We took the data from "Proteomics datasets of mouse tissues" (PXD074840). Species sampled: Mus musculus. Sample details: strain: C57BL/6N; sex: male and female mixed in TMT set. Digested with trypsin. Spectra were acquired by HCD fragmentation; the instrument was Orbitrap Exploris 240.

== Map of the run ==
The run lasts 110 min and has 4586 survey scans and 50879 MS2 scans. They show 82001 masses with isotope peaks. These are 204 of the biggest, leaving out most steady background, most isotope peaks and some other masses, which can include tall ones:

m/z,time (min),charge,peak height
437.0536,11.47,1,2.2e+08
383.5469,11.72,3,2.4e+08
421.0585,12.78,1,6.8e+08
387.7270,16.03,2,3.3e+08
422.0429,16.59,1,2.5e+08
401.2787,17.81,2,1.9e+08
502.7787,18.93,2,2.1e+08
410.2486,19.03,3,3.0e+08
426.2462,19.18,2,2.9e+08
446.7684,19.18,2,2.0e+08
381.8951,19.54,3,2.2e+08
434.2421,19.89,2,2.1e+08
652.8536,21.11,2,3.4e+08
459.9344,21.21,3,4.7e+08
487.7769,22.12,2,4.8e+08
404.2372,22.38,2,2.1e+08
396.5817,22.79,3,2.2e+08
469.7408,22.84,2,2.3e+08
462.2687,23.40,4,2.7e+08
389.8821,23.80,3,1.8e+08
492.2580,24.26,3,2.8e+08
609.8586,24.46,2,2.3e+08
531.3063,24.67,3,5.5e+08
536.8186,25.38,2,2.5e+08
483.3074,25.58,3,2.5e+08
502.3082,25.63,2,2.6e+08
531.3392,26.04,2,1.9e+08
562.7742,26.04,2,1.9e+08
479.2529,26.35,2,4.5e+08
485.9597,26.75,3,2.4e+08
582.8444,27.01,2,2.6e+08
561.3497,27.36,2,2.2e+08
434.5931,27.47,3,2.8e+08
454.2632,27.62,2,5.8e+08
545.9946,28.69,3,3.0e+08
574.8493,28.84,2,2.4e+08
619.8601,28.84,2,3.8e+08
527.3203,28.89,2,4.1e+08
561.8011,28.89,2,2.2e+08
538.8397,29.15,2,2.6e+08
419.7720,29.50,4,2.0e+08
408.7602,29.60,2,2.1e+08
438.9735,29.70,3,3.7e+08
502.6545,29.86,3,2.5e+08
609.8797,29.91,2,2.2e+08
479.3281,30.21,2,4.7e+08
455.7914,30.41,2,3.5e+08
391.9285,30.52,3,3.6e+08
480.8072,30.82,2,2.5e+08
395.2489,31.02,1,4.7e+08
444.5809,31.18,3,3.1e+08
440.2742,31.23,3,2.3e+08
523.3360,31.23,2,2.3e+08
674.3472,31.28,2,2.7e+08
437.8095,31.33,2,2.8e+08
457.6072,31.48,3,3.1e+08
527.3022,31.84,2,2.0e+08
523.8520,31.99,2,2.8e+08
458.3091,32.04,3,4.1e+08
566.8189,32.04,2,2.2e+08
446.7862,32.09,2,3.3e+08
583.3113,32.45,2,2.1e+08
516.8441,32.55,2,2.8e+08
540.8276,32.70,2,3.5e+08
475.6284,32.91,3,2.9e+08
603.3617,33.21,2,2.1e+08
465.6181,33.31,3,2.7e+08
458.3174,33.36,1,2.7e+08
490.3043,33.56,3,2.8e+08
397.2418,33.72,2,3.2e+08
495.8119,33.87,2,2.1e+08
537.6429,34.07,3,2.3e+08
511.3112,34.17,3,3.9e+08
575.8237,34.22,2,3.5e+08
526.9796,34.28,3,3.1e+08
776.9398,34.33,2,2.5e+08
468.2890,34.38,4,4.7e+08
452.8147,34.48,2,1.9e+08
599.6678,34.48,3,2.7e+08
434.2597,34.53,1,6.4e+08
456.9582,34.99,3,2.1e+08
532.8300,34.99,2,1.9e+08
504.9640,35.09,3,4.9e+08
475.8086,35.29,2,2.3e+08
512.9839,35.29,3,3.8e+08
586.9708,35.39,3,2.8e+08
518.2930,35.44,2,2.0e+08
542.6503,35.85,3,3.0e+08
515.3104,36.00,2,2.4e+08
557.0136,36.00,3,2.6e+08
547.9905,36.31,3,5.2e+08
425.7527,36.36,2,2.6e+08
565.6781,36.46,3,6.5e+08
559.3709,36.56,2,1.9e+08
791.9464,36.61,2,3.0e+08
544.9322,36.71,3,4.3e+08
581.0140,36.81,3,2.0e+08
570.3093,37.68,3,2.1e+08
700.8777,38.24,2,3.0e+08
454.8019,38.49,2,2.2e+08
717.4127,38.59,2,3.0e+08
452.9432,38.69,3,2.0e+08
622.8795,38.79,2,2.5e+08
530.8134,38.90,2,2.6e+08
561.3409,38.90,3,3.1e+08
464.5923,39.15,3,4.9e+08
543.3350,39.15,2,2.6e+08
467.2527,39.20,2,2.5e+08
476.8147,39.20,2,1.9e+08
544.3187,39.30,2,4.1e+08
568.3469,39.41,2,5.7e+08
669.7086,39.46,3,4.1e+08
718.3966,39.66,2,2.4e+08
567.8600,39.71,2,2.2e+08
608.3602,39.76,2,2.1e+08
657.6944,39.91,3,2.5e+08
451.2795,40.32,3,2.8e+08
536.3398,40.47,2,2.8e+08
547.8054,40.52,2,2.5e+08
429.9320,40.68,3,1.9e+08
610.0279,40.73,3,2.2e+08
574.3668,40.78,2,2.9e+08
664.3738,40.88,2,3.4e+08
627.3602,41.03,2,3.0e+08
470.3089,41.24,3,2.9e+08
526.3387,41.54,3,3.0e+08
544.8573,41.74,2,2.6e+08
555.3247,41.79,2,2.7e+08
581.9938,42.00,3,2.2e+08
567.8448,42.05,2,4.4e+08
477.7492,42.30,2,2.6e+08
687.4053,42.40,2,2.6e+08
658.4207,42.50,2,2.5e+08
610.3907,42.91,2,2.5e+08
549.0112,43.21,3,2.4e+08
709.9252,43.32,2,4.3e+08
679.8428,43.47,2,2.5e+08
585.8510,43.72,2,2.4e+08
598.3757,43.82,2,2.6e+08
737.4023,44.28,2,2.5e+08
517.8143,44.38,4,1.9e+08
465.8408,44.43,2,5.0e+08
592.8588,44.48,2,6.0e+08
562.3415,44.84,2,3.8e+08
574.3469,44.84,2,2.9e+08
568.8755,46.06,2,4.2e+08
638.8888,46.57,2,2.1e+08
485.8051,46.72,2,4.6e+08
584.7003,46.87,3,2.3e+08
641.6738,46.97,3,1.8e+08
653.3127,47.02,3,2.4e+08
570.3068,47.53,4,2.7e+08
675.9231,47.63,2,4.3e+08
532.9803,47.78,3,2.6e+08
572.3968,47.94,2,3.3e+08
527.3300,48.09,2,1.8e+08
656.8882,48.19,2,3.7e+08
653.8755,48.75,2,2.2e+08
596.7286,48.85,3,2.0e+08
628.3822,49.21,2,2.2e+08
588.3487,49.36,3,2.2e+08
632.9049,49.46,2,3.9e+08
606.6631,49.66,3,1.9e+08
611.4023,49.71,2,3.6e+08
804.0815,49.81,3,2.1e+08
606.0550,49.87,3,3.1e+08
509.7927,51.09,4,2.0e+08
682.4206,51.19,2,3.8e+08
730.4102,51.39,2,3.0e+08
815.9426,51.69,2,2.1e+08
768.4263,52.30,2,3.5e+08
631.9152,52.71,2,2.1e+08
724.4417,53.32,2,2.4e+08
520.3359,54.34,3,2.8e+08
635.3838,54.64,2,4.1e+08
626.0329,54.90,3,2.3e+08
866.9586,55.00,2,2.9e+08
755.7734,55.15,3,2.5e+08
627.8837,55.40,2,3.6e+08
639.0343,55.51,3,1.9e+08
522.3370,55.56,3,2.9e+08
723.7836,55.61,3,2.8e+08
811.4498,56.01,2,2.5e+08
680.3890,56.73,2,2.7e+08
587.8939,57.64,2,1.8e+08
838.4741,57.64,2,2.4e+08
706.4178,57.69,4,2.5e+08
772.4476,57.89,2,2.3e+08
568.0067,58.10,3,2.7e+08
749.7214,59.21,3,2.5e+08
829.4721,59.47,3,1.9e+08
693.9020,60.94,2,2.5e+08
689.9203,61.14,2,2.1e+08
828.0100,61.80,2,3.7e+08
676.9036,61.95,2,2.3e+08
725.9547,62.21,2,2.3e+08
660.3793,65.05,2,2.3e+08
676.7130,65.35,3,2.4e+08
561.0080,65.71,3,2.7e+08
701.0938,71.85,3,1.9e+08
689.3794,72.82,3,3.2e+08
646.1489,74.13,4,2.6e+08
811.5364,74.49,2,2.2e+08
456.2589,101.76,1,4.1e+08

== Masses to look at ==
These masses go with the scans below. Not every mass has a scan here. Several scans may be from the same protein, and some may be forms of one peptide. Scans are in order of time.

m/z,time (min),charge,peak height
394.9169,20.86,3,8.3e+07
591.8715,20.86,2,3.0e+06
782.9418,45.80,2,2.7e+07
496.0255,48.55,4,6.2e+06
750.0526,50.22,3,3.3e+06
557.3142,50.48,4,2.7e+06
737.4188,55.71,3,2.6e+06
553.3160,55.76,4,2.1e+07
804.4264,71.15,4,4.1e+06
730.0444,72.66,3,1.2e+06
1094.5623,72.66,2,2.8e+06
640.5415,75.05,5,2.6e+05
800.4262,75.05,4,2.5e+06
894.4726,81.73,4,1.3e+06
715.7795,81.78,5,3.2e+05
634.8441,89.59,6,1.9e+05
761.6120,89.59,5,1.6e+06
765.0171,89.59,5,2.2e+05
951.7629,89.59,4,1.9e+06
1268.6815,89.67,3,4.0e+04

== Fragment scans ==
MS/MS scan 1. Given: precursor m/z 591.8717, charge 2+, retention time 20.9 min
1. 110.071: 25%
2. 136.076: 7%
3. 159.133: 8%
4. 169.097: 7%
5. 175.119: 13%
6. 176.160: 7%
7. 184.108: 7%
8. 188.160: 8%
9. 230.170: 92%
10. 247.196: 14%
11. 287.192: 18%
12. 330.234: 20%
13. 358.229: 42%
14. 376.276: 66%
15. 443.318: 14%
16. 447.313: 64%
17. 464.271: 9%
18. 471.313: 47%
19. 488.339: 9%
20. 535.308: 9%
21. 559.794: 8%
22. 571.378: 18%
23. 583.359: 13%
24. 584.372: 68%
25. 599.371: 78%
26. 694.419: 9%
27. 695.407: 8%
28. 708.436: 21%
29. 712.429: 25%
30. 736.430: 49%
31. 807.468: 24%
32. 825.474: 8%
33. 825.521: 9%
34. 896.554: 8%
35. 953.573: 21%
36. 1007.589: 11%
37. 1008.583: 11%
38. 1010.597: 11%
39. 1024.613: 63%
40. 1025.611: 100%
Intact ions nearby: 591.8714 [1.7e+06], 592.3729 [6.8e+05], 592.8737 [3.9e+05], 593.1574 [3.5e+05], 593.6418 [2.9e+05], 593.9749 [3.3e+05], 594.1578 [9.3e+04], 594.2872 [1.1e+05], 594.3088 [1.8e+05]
First choice: (+229.16)-GALQHAK(+229.16)
Chance of being right: 99%
Explained peaks: immonium H at 110.071, cleaved tag at 230.170, b1 at 287.192, a2 at 330.234, b2 at 358.229, y1 at 376.276, a3 at 443.318, y2 at 447.313, b3 at 471.313, a4 at 571.378, p-NH3++ at 583.359, y3 at 584.372, b4 at 599.371, y4-H2O at 694.419, y4-NH3 at 695.407, a5 at 708.436, y4 at 712.429, b5 at 736.430, b6 at 807.468, y5 at 825.521, y6 at 896.554

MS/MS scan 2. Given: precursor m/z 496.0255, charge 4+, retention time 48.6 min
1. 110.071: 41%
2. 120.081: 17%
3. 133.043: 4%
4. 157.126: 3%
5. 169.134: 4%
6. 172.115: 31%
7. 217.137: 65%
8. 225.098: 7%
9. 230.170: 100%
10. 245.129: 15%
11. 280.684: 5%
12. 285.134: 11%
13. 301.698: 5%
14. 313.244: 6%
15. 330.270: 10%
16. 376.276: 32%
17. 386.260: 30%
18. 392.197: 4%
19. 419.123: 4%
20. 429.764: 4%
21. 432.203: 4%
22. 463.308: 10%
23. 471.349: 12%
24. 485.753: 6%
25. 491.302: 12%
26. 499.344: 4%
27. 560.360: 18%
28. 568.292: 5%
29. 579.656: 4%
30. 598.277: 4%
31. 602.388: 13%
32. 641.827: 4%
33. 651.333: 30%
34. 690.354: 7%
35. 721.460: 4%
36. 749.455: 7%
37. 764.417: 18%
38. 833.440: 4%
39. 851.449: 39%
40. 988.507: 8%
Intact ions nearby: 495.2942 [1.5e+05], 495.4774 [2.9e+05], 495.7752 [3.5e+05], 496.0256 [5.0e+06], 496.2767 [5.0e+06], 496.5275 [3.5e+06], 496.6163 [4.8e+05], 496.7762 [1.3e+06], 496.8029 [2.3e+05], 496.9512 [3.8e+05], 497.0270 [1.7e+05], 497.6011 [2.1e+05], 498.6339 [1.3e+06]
First choice: MIK(+229.16)PFFHSLC(+57.02)DK(+229.16)
Chance of being right: 99%
Explained peaks: immonium H at 110.071, immonium F at 120.081, immonium C(cam) at 133.043, a2 at 217.137, internal HS at 225.098, cleaved tag at 230.170, b2 at 245.129, internal FH at 285.134, b3++ at 301.698, y1 at 376.276, internal PFF at 392.197, internal FFH at 432.203, internal IK(+229.16) at 471.349, y6-H2O++ at 485.753, y2 at 491.302, y7++ at 568.292, y10+++ at 579.656, b3 at 602.388, y8++ at 641.827, y3 at 651.333, y9++ at 690.354, internal K(+229.16)PFF at 749.455, y4 at 764.417, y5-H2O at 833.440, y5 at 851.449, y6 at 988.507

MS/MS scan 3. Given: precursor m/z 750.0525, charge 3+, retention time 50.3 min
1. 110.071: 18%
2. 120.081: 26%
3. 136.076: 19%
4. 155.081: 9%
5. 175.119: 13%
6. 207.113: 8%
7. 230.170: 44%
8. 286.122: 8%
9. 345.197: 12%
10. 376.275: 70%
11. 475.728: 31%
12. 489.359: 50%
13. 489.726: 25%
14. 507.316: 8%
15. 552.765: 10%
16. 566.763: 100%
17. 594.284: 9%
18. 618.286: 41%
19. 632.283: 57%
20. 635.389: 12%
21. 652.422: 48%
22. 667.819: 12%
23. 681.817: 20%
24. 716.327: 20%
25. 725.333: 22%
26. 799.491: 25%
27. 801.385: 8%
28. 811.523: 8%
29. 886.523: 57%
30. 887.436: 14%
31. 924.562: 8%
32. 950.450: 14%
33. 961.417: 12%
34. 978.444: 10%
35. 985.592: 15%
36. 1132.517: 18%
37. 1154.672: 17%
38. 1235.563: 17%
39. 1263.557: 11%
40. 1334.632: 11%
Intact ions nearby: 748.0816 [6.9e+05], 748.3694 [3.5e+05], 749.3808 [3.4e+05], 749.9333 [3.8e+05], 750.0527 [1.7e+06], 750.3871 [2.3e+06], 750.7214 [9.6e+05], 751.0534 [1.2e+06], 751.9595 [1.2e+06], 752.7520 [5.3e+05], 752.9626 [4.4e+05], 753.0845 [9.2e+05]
First choice: (+229.16)-RQC(+57.02)SGC(+57.02)PGMVSFYIK(+229.16)
Chance of being right: 99%
Explained peaks: immonium F at 120.081, immonium Y at 136.076, internal PG at 155.081, cleaved tag at 230.170, internal PGM at 286.122, y1 at 376.275, y2 at 489.359, b6++ at 489.726, b8++ at 566.763, b9++ at 632.283, y3 at 652.422, b10++ at 681.817, b11-H2O++ at 716.327, b11++ at 725.333, y4 at 799.491, b5-NH3 at 801.385, y5 at 886.523, a6 at 950.450, b6-NH3 at 961.417, b6 at 978.444, y6 at 985.592, b8 at 1132.517, a9 at 1235.563, b9 at 1263.557

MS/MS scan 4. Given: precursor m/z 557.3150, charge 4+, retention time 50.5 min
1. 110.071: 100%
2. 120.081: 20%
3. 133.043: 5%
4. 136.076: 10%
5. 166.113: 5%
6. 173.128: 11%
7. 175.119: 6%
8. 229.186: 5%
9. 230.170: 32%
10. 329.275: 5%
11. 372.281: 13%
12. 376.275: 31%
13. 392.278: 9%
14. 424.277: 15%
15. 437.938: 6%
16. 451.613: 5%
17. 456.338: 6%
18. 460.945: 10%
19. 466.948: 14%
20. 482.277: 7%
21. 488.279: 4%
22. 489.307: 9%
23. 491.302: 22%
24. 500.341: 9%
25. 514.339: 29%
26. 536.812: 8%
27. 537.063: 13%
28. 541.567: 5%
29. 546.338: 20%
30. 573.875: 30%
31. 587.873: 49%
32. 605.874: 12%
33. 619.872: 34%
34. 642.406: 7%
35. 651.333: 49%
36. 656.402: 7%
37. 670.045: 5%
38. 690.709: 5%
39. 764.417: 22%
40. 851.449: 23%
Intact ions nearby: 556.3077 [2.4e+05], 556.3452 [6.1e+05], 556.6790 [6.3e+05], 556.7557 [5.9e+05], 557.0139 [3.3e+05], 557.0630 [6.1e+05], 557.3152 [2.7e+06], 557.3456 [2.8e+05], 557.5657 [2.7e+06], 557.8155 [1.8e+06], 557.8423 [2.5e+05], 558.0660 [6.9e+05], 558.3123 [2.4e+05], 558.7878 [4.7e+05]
Relative to scan 2, the neutral mass is about 245.16 Da heavier. Recurring here: that scan's y1, y2, y3, y4 and y5. Moved by the same mass, divided by the ion's charge: that scan's b3++ to 424.277.
First choice: (+229.16)-M(+15.99)IK(+229.16)PFFHSLC(+57.02)DK(+229.16)
Chance of being right: 99%
Explained peaks: immonium H at 110.071, immonium F at 120.081, immonium C(cam) at 133.043, cleaved tag at 230.170, y1 at 376.275, b3++ at 424.277, b8+++ at 488.279, y2 at 491.302, b5++ at 546.338, b6++ at 619.872, y3 at 651.333, y4 at 764.417, y5 at 851.449

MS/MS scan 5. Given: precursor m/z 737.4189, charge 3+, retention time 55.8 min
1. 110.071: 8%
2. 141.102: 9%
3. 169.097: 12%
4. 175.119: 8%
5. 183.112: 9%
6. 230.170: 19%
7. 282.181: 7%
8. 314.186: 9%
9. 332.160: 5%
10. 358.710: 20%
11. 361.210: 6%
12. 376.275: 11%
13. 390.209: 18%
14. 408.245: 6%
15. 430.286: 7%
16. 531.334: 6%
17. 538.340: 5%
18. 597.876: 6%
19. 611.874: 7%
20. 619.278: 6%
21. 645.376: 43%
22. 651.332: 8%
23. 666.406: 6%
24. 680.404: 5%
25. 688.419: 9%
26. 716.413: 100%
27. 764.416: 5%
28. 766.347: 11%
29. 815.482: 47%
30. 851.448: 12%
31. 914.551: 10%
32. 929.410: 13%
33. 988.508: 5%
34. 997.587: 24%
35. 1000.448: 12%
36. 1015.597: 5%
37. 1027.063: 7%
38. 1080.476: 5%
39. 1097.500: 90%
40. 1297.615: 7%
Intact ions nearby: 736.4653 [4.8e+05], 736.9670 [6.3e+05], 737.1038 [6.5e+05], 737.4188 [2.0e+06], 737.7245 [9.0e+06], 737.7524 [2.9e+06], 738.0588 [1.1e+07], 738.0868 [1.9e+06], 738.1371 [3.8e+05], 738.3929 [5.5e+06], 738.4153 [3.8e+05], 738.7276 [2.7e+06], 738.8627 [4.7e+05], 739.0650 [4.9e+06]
Compared with scan 2, this peptide measures about 229.16 Da heavier. The peaks in common include that scan's y1, y3, y4, y5 and y6.
First choice: (+229.16)-MIK(+229.16)PFFHSLC(+57.02)DK(+229.16)
Chance of being right: 90%
Explained peaks: immonium H at 110.071, cleaved tag at 230.170, b1 at 361.210, y1 at 376.275, b5++ at 538.340, b6++ at 611.874, y3 at 651.332, b7++ at 680.404, y4 at 764.416, y5 at 851.448, y6 at 988.508
Likely interfering peptide: (+229.16)-TVTNAVVTVPAYFNDSQR (3+, m/z 737.72): y1 at 175.119, y3 at 390.209, b2 at 430.286, b3 at 531.334, y5 at 619.278, b4 at 645.376, b5 at 716.413, y6 at 766.347, b6 at 815.482, b7 at 914.551, y7 at 929.410, y8 at 1000.448, b8 at 1015.597, y9 at 1097.500, y11 at 1297.615

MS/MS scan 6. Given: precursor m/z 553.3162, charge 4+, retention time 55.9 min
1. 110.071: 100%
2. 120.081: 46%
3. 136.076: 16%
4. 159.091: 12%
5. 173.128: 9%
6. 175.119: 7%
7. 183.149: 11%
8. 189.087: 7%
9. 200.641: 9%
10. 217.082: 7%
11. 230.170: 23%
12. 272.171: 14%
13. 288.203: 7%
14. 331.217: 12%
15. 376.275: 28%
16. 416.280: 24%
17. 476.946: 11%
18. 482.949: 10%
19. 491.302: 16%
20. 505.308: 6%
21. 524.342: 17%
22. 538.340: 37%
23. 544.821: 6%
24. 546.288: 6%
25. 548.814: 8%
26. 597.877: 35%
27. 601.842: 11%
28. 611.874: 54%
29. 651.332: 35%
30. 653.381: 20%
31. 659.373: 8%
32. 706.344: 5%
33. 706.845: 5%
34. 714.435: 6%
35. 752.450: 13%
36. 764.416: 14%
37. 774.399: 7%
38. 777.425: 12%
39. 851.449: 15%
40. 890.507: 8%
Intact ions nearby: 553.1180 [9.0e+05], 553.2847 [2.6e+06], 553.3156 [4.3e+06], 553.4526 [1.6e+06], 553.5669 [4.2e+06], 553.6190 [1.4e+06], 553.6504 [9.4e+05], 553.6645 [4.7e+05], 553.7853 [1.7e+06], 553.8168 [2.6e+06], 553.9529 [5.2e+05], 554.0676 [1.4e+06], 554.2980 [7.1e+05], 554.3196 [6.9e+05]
Same neutral mass as scan 5, in a different charge state and at about the same time. The peaks in common include that scan's b5++, b6++, y1, y3, y4 and y5.
First choice: (+229.16)-MIK(+229.16)PFFHSLC(+57.02)DK(+229.16)
Chance of being right: 99%
Explained peaks: immonium H at 110.071, immonium F at 120.081, cleaved tag at 230.170, y1 at 376.275, b3++ at 416.280, b8+++ at 482.949, y2 at 491.302, b5++ at 538.340, p-H2O++++ at 548.814, b6++ at 611.874, y3 at 651.332, y4 at 764.416, y5 at 851.449

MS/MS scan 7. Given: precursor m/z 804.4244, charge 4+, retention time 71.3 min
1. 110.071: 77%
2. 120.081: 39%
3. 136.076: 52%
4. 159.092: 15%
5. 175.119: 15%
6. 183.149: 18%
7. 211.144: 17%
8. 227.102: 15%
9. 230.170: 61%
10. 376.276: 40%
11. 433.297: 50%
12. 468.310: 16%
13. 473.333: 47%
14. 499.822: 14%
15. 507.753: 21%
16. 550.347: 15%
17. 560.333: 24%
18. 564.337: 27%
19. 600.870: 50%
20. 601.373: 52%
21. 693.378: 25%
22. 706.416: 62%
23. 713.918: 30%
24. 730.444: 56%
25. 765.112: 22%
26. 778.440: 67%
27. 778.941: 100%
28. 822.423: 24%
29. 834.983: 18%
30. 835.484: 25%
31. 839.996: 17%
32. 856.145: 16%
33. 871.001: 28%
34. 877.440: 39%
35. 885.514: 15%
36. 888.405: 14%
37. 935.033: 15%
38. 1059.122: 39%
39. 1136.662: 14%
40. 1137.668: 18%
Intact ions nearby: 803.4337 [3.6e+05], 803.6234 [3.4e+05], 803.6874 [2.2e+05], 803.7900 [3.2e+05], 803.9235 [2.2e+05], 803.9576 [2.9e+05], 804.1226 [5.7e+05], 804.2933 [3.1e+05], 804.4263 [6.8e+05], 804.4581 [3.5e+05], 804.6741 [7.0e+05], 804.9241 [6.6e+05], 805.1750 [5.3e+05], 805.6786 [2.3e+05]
First choice: (+229.16)-SSWWTHVEM(+15.99)GPPDPILGVTEAFK(+229.16)R
Chance of being right: 55%
Explained peaks: immonium H at 110.071, immonium F at 120.081, immonium W at 159.092, y1 at 175.119, cleaved tag at 230.170, b6++ at 507.753, y11++ at 730.444, b5 at 877.440, y8 at 1136.662, y8 M+1 at 1137.668

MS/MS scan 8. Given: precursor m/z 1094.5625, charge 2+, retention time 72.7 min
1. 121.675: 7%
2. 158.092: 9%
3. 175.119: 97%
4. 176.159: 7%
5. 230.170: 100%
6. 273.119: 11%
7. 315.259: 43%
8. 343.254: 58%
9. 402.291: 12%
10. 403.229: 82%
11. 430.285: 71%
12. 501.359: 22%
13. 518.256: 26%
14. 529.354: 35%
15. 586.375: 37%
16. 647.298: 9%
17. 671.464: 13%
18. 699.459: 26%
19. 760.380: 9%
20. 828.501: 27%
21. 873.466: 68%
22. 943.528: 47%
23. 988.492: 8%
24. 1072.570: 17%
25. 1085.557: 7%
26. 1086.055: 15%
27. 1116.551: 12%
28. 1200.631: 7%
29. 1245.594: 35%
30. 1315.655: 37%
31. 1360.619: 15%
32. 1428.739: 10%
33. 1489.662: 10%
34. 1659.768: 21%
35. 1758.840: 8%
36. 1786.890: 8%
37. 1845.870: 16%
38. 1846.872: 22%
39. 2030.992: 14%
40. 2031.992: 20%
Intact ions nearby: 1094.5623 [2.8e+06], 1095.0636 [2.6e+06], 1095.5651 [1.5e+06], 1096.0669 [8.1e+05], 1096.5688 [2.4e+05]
First choice: (+229.16)-LSVGLEDEQDLLEDLDR
Chance of being right: 99%
Explained peaks: y1-NH3 at 158.092, y1 at 175.119, cleaved tag at 230.170, y2-NH3 at 273.119, a1 at 315.259, b1 at 343.254, a2 at 402.291, y3 at 403.229, b2 at 430.285, a3 at 501.359, y4 at 518.256, b3 at 529.354, b4 at 586.375, y5 at 647.298, a5 at 671.464, b5 at 699.459, y6 at 760.380, b6 at 828.501, y7 at 873.466, b7 at 943.528, y8 at 988.492, b8 at 1072.570, p-H2O++ at 1085.557, p-NH3++ at 1086.055, y9 at 1116.551, b9 at 1200.631, y10 at 1245.594, b10 at 1315.655, y11 at 1360.619, b11 at 1428.739, y12 at 1489.662, y14 at 1659.768, y15 at 1758.840, y16 at 1845.870, y16 M+1 at 1846.872

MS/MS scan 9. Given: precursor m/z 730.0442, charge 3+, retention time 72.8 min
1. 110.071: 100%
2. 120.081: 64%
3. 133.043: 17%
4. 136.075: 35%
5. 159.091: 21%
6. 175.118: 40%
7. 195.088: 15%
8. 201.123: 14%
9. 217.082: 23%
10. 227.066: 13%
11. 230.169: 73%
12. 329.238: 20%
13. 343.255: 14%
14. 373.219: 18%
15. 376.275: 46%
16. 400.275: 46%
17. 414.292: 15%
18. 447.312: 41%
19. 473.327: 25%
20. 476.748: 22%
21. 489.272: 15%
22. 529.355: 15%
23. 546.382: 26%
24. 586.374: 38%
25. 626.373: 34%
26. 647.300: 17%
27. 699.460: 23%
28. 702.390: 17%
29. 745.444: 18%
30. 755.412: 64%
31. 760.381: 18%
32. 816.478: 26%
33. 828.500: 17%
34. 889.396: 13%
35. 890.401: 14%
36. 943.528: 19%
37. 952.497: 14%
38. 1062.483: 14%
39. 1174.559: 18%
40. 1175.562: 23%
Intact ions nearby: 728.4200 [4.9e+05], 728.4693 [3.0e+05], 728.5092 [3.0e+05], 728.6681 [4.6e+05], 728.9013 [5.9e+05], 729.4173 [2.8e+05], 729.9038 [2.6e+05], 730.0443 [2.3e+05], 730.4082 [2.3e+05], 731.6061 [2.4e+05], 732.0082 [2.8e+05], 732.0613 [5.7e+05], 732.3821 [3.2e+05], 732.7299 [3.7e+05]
Same neutral mass as scan 8, at another charge and at about the same time. Shared peaks include scan 8's b3, b4, b5, b6, b7, y1, y5 and y6.
First choice: (+229.16)-LSVGLEDEQDLLEDLDR
Chance of being right: 99%
Explained peaks: y1 at 175.118, cleaved tag at 230.169, b1 at 343.255, b3 at 529.355, b4 at 586.374, y5 at 647.300, b5 at 699.460, y6 at 760.381, b6 at 828.500, b7 at 943.528

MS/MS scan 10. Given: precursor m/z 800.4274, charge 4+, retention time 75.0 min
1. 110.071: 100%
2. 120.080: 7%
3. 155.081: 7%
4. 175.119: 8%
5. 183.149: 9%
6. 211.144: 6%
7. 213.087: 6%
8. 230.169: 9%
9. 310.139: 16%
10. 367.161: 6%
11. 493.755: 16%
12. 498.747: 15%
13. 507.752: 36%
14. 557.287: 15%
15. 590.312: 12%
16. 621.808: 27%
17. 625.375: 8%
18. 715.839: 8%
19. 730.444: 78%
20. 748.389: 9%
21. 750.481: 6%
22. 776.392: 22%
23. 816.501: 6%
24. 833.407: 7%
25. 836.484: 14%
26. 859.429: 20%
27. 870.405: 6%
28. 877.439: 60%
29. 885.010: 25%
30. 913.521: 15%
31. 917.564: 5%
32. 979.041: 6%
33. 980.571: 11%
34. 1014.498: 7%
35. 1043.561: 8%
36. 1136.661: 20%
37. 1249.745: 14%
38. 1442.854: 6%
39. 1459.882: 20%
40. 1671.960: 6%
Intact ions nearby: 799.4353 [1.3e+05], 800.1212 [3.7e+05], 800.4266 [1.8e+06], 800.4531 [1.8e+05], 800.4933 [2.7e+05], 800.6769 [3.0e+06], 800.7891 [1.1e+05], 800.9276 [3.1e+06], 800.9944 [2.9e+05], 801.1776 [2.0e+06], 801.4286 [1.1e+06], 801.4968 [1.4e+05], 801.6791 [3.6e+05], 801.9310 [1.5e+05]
First choice: (+229.16)-SSWWTHVEMGPPDPILGVTEAFK(+229.16)R
Chance of being right: 99%
Explained peaks: immonium H at 110.071, immonium F at 120.080, internal GP at 155.081, y1 at 175.119, internal PI-CO at 183.149, internal PI at 211.144, internal PD at 213.087, cleaved tag at 230.169, internal PPD at 310.139, internal GPPD at 367.161, b6-H2O++ at 498.747, b6++ at 507.752, b7++ at 557.287, b3 at 590.312, b8++ at 621.808, y9++ at 625.375, b10++ at 715.839, y11++ at 730.444, y4 at 750.481, b4 at 776.392, y13++ at 836.484, b5-H2O at 859.429, b13++ at 870.405, b5 at 877.439, y14++ at 885.010, y15++ at 913.521, y16++ at 979.041, y6 at 980.571, b6 at 1014.498, y17++ at 1043.561, y8 at 1136.661, y9 at 1249.745, y11-NH3 at 1442.854, y11 at 1459.882, y13 at 1671.960

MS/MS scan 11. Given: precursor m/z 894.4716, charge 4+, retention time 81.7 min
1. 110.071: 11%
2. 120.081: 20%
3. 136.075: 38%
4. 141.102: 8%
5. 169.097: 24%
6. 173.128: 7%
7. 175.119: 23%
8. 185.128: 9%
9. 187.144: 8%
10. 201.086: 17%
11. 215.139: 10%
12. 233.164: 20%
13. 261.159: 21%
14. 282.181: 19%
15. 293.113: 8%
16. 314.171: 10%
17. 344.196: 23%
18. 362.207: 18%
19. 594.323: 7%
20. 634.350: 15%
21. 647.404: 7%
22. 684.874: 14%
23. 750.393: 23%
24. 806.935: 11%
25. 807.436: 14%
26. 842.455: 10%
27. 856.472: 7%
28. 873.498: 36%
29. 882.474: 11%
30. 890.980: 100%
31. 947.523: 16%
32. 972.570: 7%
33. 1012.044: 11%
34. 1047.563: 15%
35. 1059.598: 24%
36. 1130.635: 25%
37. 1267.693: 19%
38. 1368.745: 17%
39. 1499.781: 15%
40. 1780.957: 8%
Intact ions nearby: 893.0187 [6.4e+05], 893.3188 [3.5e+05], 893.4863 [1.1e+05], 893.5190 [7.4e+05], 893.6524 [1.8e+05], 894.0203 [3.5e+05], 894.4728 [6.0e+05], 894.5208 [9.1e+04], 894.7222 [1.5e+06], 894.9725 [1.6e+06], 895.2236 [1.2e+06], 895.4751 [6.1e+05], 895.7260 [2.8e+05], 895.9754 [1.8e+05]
First choice: LFTLAESLGGYESLAELPAIMTHASVPEK(+229.16)DR
Chance of being right: 99%
Explained peaks: immonium H at 110.071, immonium F at 120.081, immonium Y at 136.075, internal PA-CO at 141.102, internal PA at 169.097, y1 at 175.119, internal LA at 185.128, internal TL-CO at 187.144, internal AE at 201.086, internal TL at 215.139, a2 at 233.164, b2 at 261.159, internal LPA at 282.181, internal YE at 293.113, internal LAE at 314.171, b3-H2O at 344.196, b3 at 362.207, y14+++ at 594.323, y9++ at 634.350, y3 at 647.404, y10++ at 684.874, y11++ at 750.393, y12++ at 806.935, y12++ M+1 at 807.436, y13++ at 842.455, y5-NH3 at 856.472, y5 at 873.498, y14-NH3++ at 882.474, y14++ at 890.980, y15++ at 947.523, y6 at 972.570, y16++ at 1012.044, y17++ at 1047.563, y7 at 1059.598, y8 at 1130.635, y9 at 1267.693, y10 at 1368.745, y11 at 1499.781, y14 at 1780.957

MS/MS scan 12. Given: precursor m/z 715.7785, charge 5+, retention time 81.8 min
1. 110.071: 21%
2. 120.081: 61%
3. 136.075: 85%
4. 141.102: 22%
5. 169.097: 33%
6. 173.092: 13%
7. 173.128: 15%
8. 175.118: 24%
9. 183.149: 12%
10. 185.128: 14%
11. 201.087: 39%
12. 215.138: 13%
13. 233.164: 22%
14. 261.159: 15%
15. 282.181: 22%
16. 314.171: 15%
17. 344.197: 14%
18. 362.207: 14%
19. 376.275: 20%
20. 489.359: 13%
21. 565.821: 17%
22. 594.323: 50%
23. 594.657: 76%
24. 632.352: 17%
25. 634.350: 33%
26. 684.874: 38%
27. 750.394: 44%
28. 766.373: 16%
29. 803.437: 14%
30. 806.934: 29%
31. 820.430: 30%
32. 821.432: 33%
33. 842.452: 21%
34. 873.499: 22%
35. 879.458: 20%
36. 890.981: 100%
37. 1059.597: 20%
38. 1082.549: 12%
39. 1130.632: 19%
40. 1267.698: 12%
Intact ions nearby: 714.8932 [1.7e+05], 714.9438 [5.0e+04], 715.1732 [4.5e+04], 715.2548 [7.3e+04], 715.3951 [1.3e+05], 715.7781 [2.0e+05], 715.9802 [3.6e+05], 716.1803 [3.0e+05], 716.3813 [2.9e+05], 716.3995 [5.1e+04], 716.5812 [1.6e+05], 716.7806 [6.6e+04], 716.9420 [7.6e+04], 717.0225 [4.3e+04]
Same neutral mass as scan 11, in a different charge state and at about the same time. Recurring here: that scan's y9, y9++, y10++, y11++, y12++, y13++, y14++ and y14+++.
First choice: LFTLAESLGGYESLAELPAIMTHASVPEK(+229.16)DR
Chance of being right: 90%
Explained peaks: immonium H at 110.071, immonium F at 120.081, immonium Y at 136.075, internal PA-CO at 141.102, internal PA at 169.097, internal AE-CO at 173.092, y1 at 175.118, internal LA at 185.128, internal AE at 201.087, internal TL at 215.138, a2 at 233.164, b2 at 261.159, internal LPA at 282.181, internal LAE at 314.171, b3-H2O at 344.197, b3 at 362.207, y8++ at 565.821, y14+++ at 594.323, y14+++ M+1 at 594.657, y9++ at 634.350, y10++ at 684.874, y11++ at 750.394, y12++ at 806.934, y13++ at 842.452, y5 at 873.499, y14++ at 890.981, y7 at 1059.597, y8 at 1130.632, y9 at 1267.698

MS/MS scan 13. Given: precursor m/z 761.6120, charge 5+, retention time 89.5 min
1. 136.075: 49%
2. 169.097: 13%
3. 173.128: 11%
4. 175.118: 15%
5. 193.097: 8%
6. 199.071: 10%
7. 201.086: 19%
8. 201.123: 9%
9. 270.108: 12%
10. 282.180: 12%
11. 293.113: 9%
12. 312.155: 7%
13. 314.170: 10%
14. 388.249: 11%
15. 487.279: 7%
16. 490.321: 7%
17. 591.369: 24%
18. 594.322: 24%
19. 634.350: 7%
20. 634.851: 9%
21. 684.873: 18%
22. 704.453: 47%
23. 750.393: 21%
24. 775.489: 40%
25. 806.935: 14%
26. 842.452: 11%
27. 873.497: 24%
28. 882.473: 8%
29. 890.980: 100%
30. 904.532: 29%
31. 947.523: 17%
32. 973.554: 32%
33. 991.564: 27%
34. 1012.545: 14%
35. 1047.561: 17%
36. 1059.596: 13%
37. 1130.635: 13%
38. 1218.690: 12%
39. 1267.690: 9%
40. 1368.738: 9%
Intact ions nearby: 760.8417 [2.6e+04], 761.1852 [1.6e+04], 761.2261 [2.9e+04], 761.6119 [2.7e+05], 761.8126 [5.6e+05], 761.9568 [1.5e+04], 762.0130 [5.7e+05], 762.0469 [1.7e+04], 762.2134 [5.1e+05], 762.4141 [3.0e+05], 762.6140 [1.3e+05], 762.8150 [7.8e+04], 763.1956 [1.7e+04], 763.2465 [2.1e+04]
Relative to scan 11, the neutral mass is about 229.17 Da heavier. Recurring here: scan 11's y10++, y11++, y12++, y13++, y14++, y14+++, y15++ and y17++. Moved by the same mass: scan 11's b2 to 490.321, b3 to 591.369.
First choice: (+229.16)-LFTLAESLGGYESLAELPAIMTHASVPEK(+229.16)DR
Chance of being right: 99%
Explained peaks: immonium Y at 136.075, internal PA at 169.097, internal SL-CO at 173.128, y1 at 175.118, internal AE at 201.086, internal SL at 201.123, internal LPA at 282.180, internal YE at 293.113, internal LAE at 314.170, b2 at 490.321, b3 at 591.369, y14+++ at 594.322, y9++ at 634.350, y9++ M+1 at 634.851, y10++ at 684.873, b4 at 704.453, y11++ at 750.393, b5 at 775.489, y12++ at 806.935, y13++ at 842.452, y5 at 873.497, y14-NH3++ at 882.473, y14++ at 890.980, b6 at 904.532, y15++ at 947.523, b7-H2O at 973.554, b7 at 991.564, y17++ at 1047.561, y7 at 1059.596, y8 at 1130.635, b10 at 1218.690, y9 at 1267.690, y10 at 1368.738

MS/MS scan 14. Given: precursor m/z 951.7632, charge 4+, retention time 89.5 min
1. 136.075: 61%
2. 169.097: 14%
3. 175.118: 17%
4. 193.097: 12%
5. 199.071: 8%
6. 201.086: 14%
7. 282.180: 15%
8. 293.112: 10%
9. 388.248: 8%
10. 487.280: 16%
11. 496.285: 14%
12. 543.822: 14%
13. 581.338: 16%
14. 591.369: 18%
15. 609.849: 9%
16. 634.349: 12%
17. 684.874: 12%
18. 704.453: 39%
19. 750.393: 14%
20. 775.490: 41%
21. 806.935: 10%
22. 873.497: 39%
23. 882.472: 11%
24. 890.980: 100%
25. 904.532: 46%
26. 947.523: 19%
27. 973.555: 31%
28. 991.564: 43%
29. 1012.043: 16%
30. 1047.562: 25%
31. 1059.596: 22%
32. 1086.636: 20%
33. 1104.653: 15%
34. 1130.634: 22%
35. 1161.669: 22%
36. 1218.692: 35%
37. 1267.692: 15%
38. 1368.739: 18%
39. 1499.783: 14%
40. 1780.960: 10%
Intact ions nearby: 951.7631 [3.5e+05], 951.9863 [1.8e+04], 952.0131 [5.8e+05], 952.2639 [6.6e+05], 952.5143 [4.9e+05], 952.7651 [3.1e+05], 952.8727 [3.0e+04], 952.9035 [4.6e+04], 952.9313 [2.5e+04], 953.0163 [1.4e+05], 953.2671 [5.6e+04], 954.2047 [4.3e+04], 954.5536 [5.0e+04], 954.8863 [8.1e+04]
Same neutral mass as scan 13, at another charge and at about the same time. Shared peaks include scan 13's y9++, y10, y10++, y11++, y12++, y14++, y15++ and y17++.
First choice: (+229.16)-LFTLAESLGGYESLAELPAIMTHASVPEK(+229.16)DR
Chance of being right: 99%
Explained peaks: immonium Y at 136.075, internal PA at 169.097, y1 at 175.118, internal AE at 201.086, internal LPA at 282.180, internal YE at 293.112, b3 at 591.369, y9++ at 634.349, y10++ at 684.874, b4 at 704.453, y11++ at 750.393, b5 at 775.490, y12++ at 806.935, y5 at 873.497, y14-NH3++ at 882.472, y14++ at 890.980, b6 at 904.532, y15++ at 947.523, b7-H2O at 973.555, b7 at 991.564, y16++ at 1012.043, y17++ at 1047.562, y7 at 1059.596, b8-H2O at 1086.636, b8 at 1104.653, y8 at 1130.634, b9 at 1161.669, b10 at 1218.692, y9 at 1267.692, y10 at 1368.739, y11 at 1499.783, y14 at 1780.960

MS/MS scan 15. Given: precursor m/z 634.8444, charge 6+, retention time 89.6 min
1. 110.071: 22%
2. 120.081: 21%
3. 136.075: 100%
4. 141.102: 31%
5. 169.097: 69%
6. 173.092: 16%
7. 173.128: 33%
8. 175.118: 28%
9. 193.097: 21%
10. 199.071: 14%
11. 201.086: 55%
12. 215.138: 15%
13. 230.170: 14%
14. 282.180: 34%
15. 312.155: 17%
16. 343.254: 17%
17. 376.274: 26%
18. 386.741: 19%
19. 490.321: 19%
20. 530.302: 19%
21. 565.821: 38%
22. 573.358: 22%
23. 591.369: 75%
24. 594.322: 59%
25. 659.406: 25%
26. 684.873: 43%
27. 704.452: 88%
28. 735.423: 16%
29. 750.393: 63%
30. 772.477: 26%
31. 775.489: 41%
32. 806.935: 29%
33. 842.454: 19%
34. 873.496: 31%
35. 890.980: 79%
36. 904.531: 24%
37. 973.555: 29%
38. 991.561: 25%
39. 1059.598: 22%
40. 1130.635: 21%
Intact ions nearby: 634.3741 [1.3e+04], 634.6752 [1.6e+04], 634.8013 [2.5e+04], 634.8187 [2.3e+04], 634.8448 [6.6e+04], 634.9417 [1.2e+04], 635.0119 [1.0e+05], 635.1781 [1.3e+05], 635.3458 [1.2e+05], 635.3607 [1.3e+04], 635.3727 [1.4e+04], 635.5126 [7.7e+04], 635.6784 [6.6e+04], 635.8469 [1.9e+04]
Same neutral mass as scan 13, at another charge and at about the same time. Recurring here: scan 13's y7, y8, y10++, y11++, y12++, y13++, y14++ and y14+++.
First choice: (+229.16)-LFTLAESLGGYESLAELPAIMTHASVPEK(+229.16)DR
Chance of being right: 99%
Explained peaks: immonium H at 110.071, immonium F at 120.081, immonium Y at 136.075, internal PA-CO at 141.102, internal PA at 169.097, internal AE-CO at 173.092, y1 at 175.118, internal AE at 201.086, internal TL at 215.138, cleaved tag at 230.170, internal LPA at 282.180, b1 at 343.254, b2 at 490.321, y7++ at 530.302, y8++ at 565.821, b3-H2O at 573.358, b3 at 591.369, y14+++ at 594.322, y10++ at 684.873, b4 at 704.452, y11++ at 750.393, b5 at 775.489, y12++ at 806.935, y13++ at 842.454, y5 at 873.496, y14++ at 890.980, b6 at 904.531, b7-H2O at 973.555, b7 at 991.561, y7 at 1059.598, y8 at 1130.635

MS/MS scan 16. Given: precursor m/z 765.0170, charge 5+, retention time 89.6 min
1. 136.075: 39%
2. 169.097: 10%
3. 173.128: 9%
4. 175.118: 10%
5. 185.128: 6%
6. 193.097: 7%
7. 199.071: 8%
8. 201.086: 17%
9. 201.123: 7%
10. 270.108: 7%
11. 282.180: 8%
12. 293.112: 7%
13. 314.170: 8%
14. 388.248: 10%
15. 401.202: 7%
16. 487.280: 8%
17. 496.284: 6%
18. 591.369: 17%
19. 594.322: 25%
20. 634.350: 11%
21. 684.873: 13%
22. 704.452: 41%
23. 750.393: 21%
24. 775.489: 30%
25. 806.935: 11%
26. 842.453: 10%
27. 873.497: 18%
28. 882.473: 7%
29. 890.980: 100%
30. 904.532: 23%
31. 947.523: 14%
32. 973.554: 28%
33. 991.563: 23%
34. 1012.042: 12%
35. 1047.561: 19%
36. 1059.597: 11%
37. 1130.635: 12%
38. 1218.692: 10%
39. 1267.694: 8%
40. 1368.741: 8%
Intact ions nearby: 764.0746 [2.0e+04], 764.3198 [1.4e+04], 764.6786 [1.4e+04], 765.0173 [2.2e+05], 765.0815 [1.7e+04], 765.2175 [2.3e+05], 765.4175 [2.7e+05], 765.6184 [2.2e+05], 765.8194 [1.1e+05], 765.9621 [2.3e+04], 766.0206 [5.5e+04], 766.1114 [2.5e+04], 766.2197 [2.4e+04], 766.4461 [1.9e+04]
First choice: (+229.16)-LFTLAESLGGYESLAELP(+15.99)AIMTHASVPEK(+229.16)DR as its M+1 isotope
Chance of being right: 85%
Explained peaks: immonium Y at 136.075, internal SL-CO at 173.128, y1 at 175.118, internal LA at 185.128, internal AE at 201.086, internal SL at 201.123, internal YE at 293.112, internal LAE at 314.170, internal LAES at 401.202, b3 at 591.369, y9++ at 634.350, y10++ at 684.873, b4 at 704.452, y11++ at 750.393, b5 at 775.489, y12++ at 806.935, y13++ at 842.453, y5 at 873.497, b6 at 904.532, b7-H2O at 973.554, b7 at 991.563, y7 at 1059.597, y8 at 1130.635, b10 at 1218.692, y9 at 1267.694, y10 at 1368.741

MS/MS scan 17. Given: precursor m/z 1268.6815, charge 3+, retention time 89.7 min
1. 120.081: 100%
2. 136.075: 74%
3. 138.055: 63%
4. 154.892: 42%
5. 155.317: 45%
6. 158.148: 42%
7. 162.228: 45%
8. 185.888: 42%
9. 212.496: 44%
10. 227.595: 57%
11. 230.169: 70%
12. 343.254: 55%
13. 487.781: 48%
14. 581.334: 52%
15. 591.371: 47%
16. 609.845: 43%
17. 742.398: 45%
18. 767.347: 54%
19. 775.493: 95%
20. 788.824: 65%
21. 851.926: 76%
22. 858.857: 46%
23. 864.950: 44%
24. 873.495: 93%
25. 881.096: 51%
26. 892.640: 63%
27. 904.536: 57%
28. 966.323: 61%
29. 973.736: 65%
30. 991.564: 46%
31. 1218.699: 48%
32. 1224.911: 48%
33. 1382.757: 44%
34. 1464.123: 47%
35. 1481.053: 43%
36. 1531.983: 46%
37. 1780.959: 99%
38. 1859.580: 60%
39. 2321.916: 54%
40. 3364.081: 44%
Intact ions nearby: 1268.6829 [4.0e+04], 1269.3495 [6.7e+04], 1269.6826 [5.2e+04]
The same neutral mass as scan 15, in a different charge state and at about the same time. The peaks in common include that scan's b1, b3, b5, b6, b7 and y5.
First choice: (+229.16)-LFTLAESLGGYESLAELPAIMTHASVPEK(+229.16)DR
Chance of being right: 90%
Explained peaks: immonium F at 120.081, immonium Y at 136.075, cleaved tag at 230.169, b1 at 343.254, b3 at 591.371, b5 at 775.493, y5 at 873.495, b6 at 904.536, b7 at 991.564, b10 at 1218.699, y14 at 1780.959

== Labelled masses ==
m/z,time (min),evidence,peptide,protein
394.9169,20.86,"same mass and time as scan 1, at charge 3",(+229.16)-GALQHAK(+229.16),Cth
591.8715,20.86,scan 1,(+229.16)-GALQHAK(+229.16),Cth
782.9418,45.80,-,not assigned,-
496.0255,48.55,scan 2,MIK(+229.16)PFFHSLC(+57.02)DK(+229.16),Txn
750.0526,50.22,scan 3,(+229.16)-RQC(+57.02)SGC(+57.02)PGMVSFYIK(+229.16),Cth
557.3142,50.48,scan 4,(+229.16)-M(+15.99)IK(+229.16)PFFHSLC(+57.02)DK(+229.16),Txn
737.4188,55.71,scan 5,(+229.16)-MIK(+229.16)PFFHSLC(+57.02)DK(+229.16),Txn
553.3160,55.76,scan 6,(+229.16)-MIK(+229.16)PFFHSLC(+57.02)DK(+229.16),Txn
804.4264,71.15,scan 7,(+229.16)-SSWWTHVEM(+15.99)GPPDPILGVTEAFK(+229.16)R (uncertain),"Got2, if the peptide is right"
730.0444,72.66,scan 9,(+229.16)-LSVGLEDEQDLLEDLDR,Cth
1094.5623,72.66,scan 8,(+229.16)-LSVGLEDEQDLLEDLDR,Cth
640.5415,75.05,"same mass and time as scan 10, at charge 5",(+229.16)-SSWWTHVEMGPPDPILGVTEAFK(+229.16)R,Got2
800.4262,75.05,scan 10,(+229.16)-SSWWTHVEMGPPDPILGVTEAFK(+229.16)R,Got2
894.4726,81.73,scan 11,LFTLAESLGGYESLAELPAIMTHASVPEK(+229.16)DR,Cth
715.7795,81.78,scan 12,LFTLAESLGGYESLAELPAIMTHASVPEK(+229.16)DR,Cth
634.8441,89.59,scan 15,(+229.16)-LFTLAESLGGYESLAELPAIMTHASVPEK(+229.16)DR,Cth
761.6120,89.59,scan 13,(+229.16)-LFTLAESLGGYESLAELPAIMTHASVPEK(+229.16)DR,Cth
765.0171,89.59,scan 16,(+229.16)-LFTLAESLGGYESLAELP(+15.99)AIMTHASVPEK(+229.16)DR as its M+1 isotope,Cth
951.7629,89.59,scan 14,(+229.16)-LFTLAESLGGYESLAELPAIMTHASVPEK(+229.16)DR,Cth
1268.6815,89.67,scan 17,(+229.16)-LFTLAESLGGYESLAELPAIMTHASVPEK(+229.16)DR,Cth

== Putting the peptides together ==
- Scans 1, 3, 8, 9, 11, 12, 13, 14, 15, 16 and 17: 4 peptides of Cystathionine gamma-lyase (Cth, Q8VCN5). These scans cover residues 304-325, 333-363 and 375-391 of its 398 residues.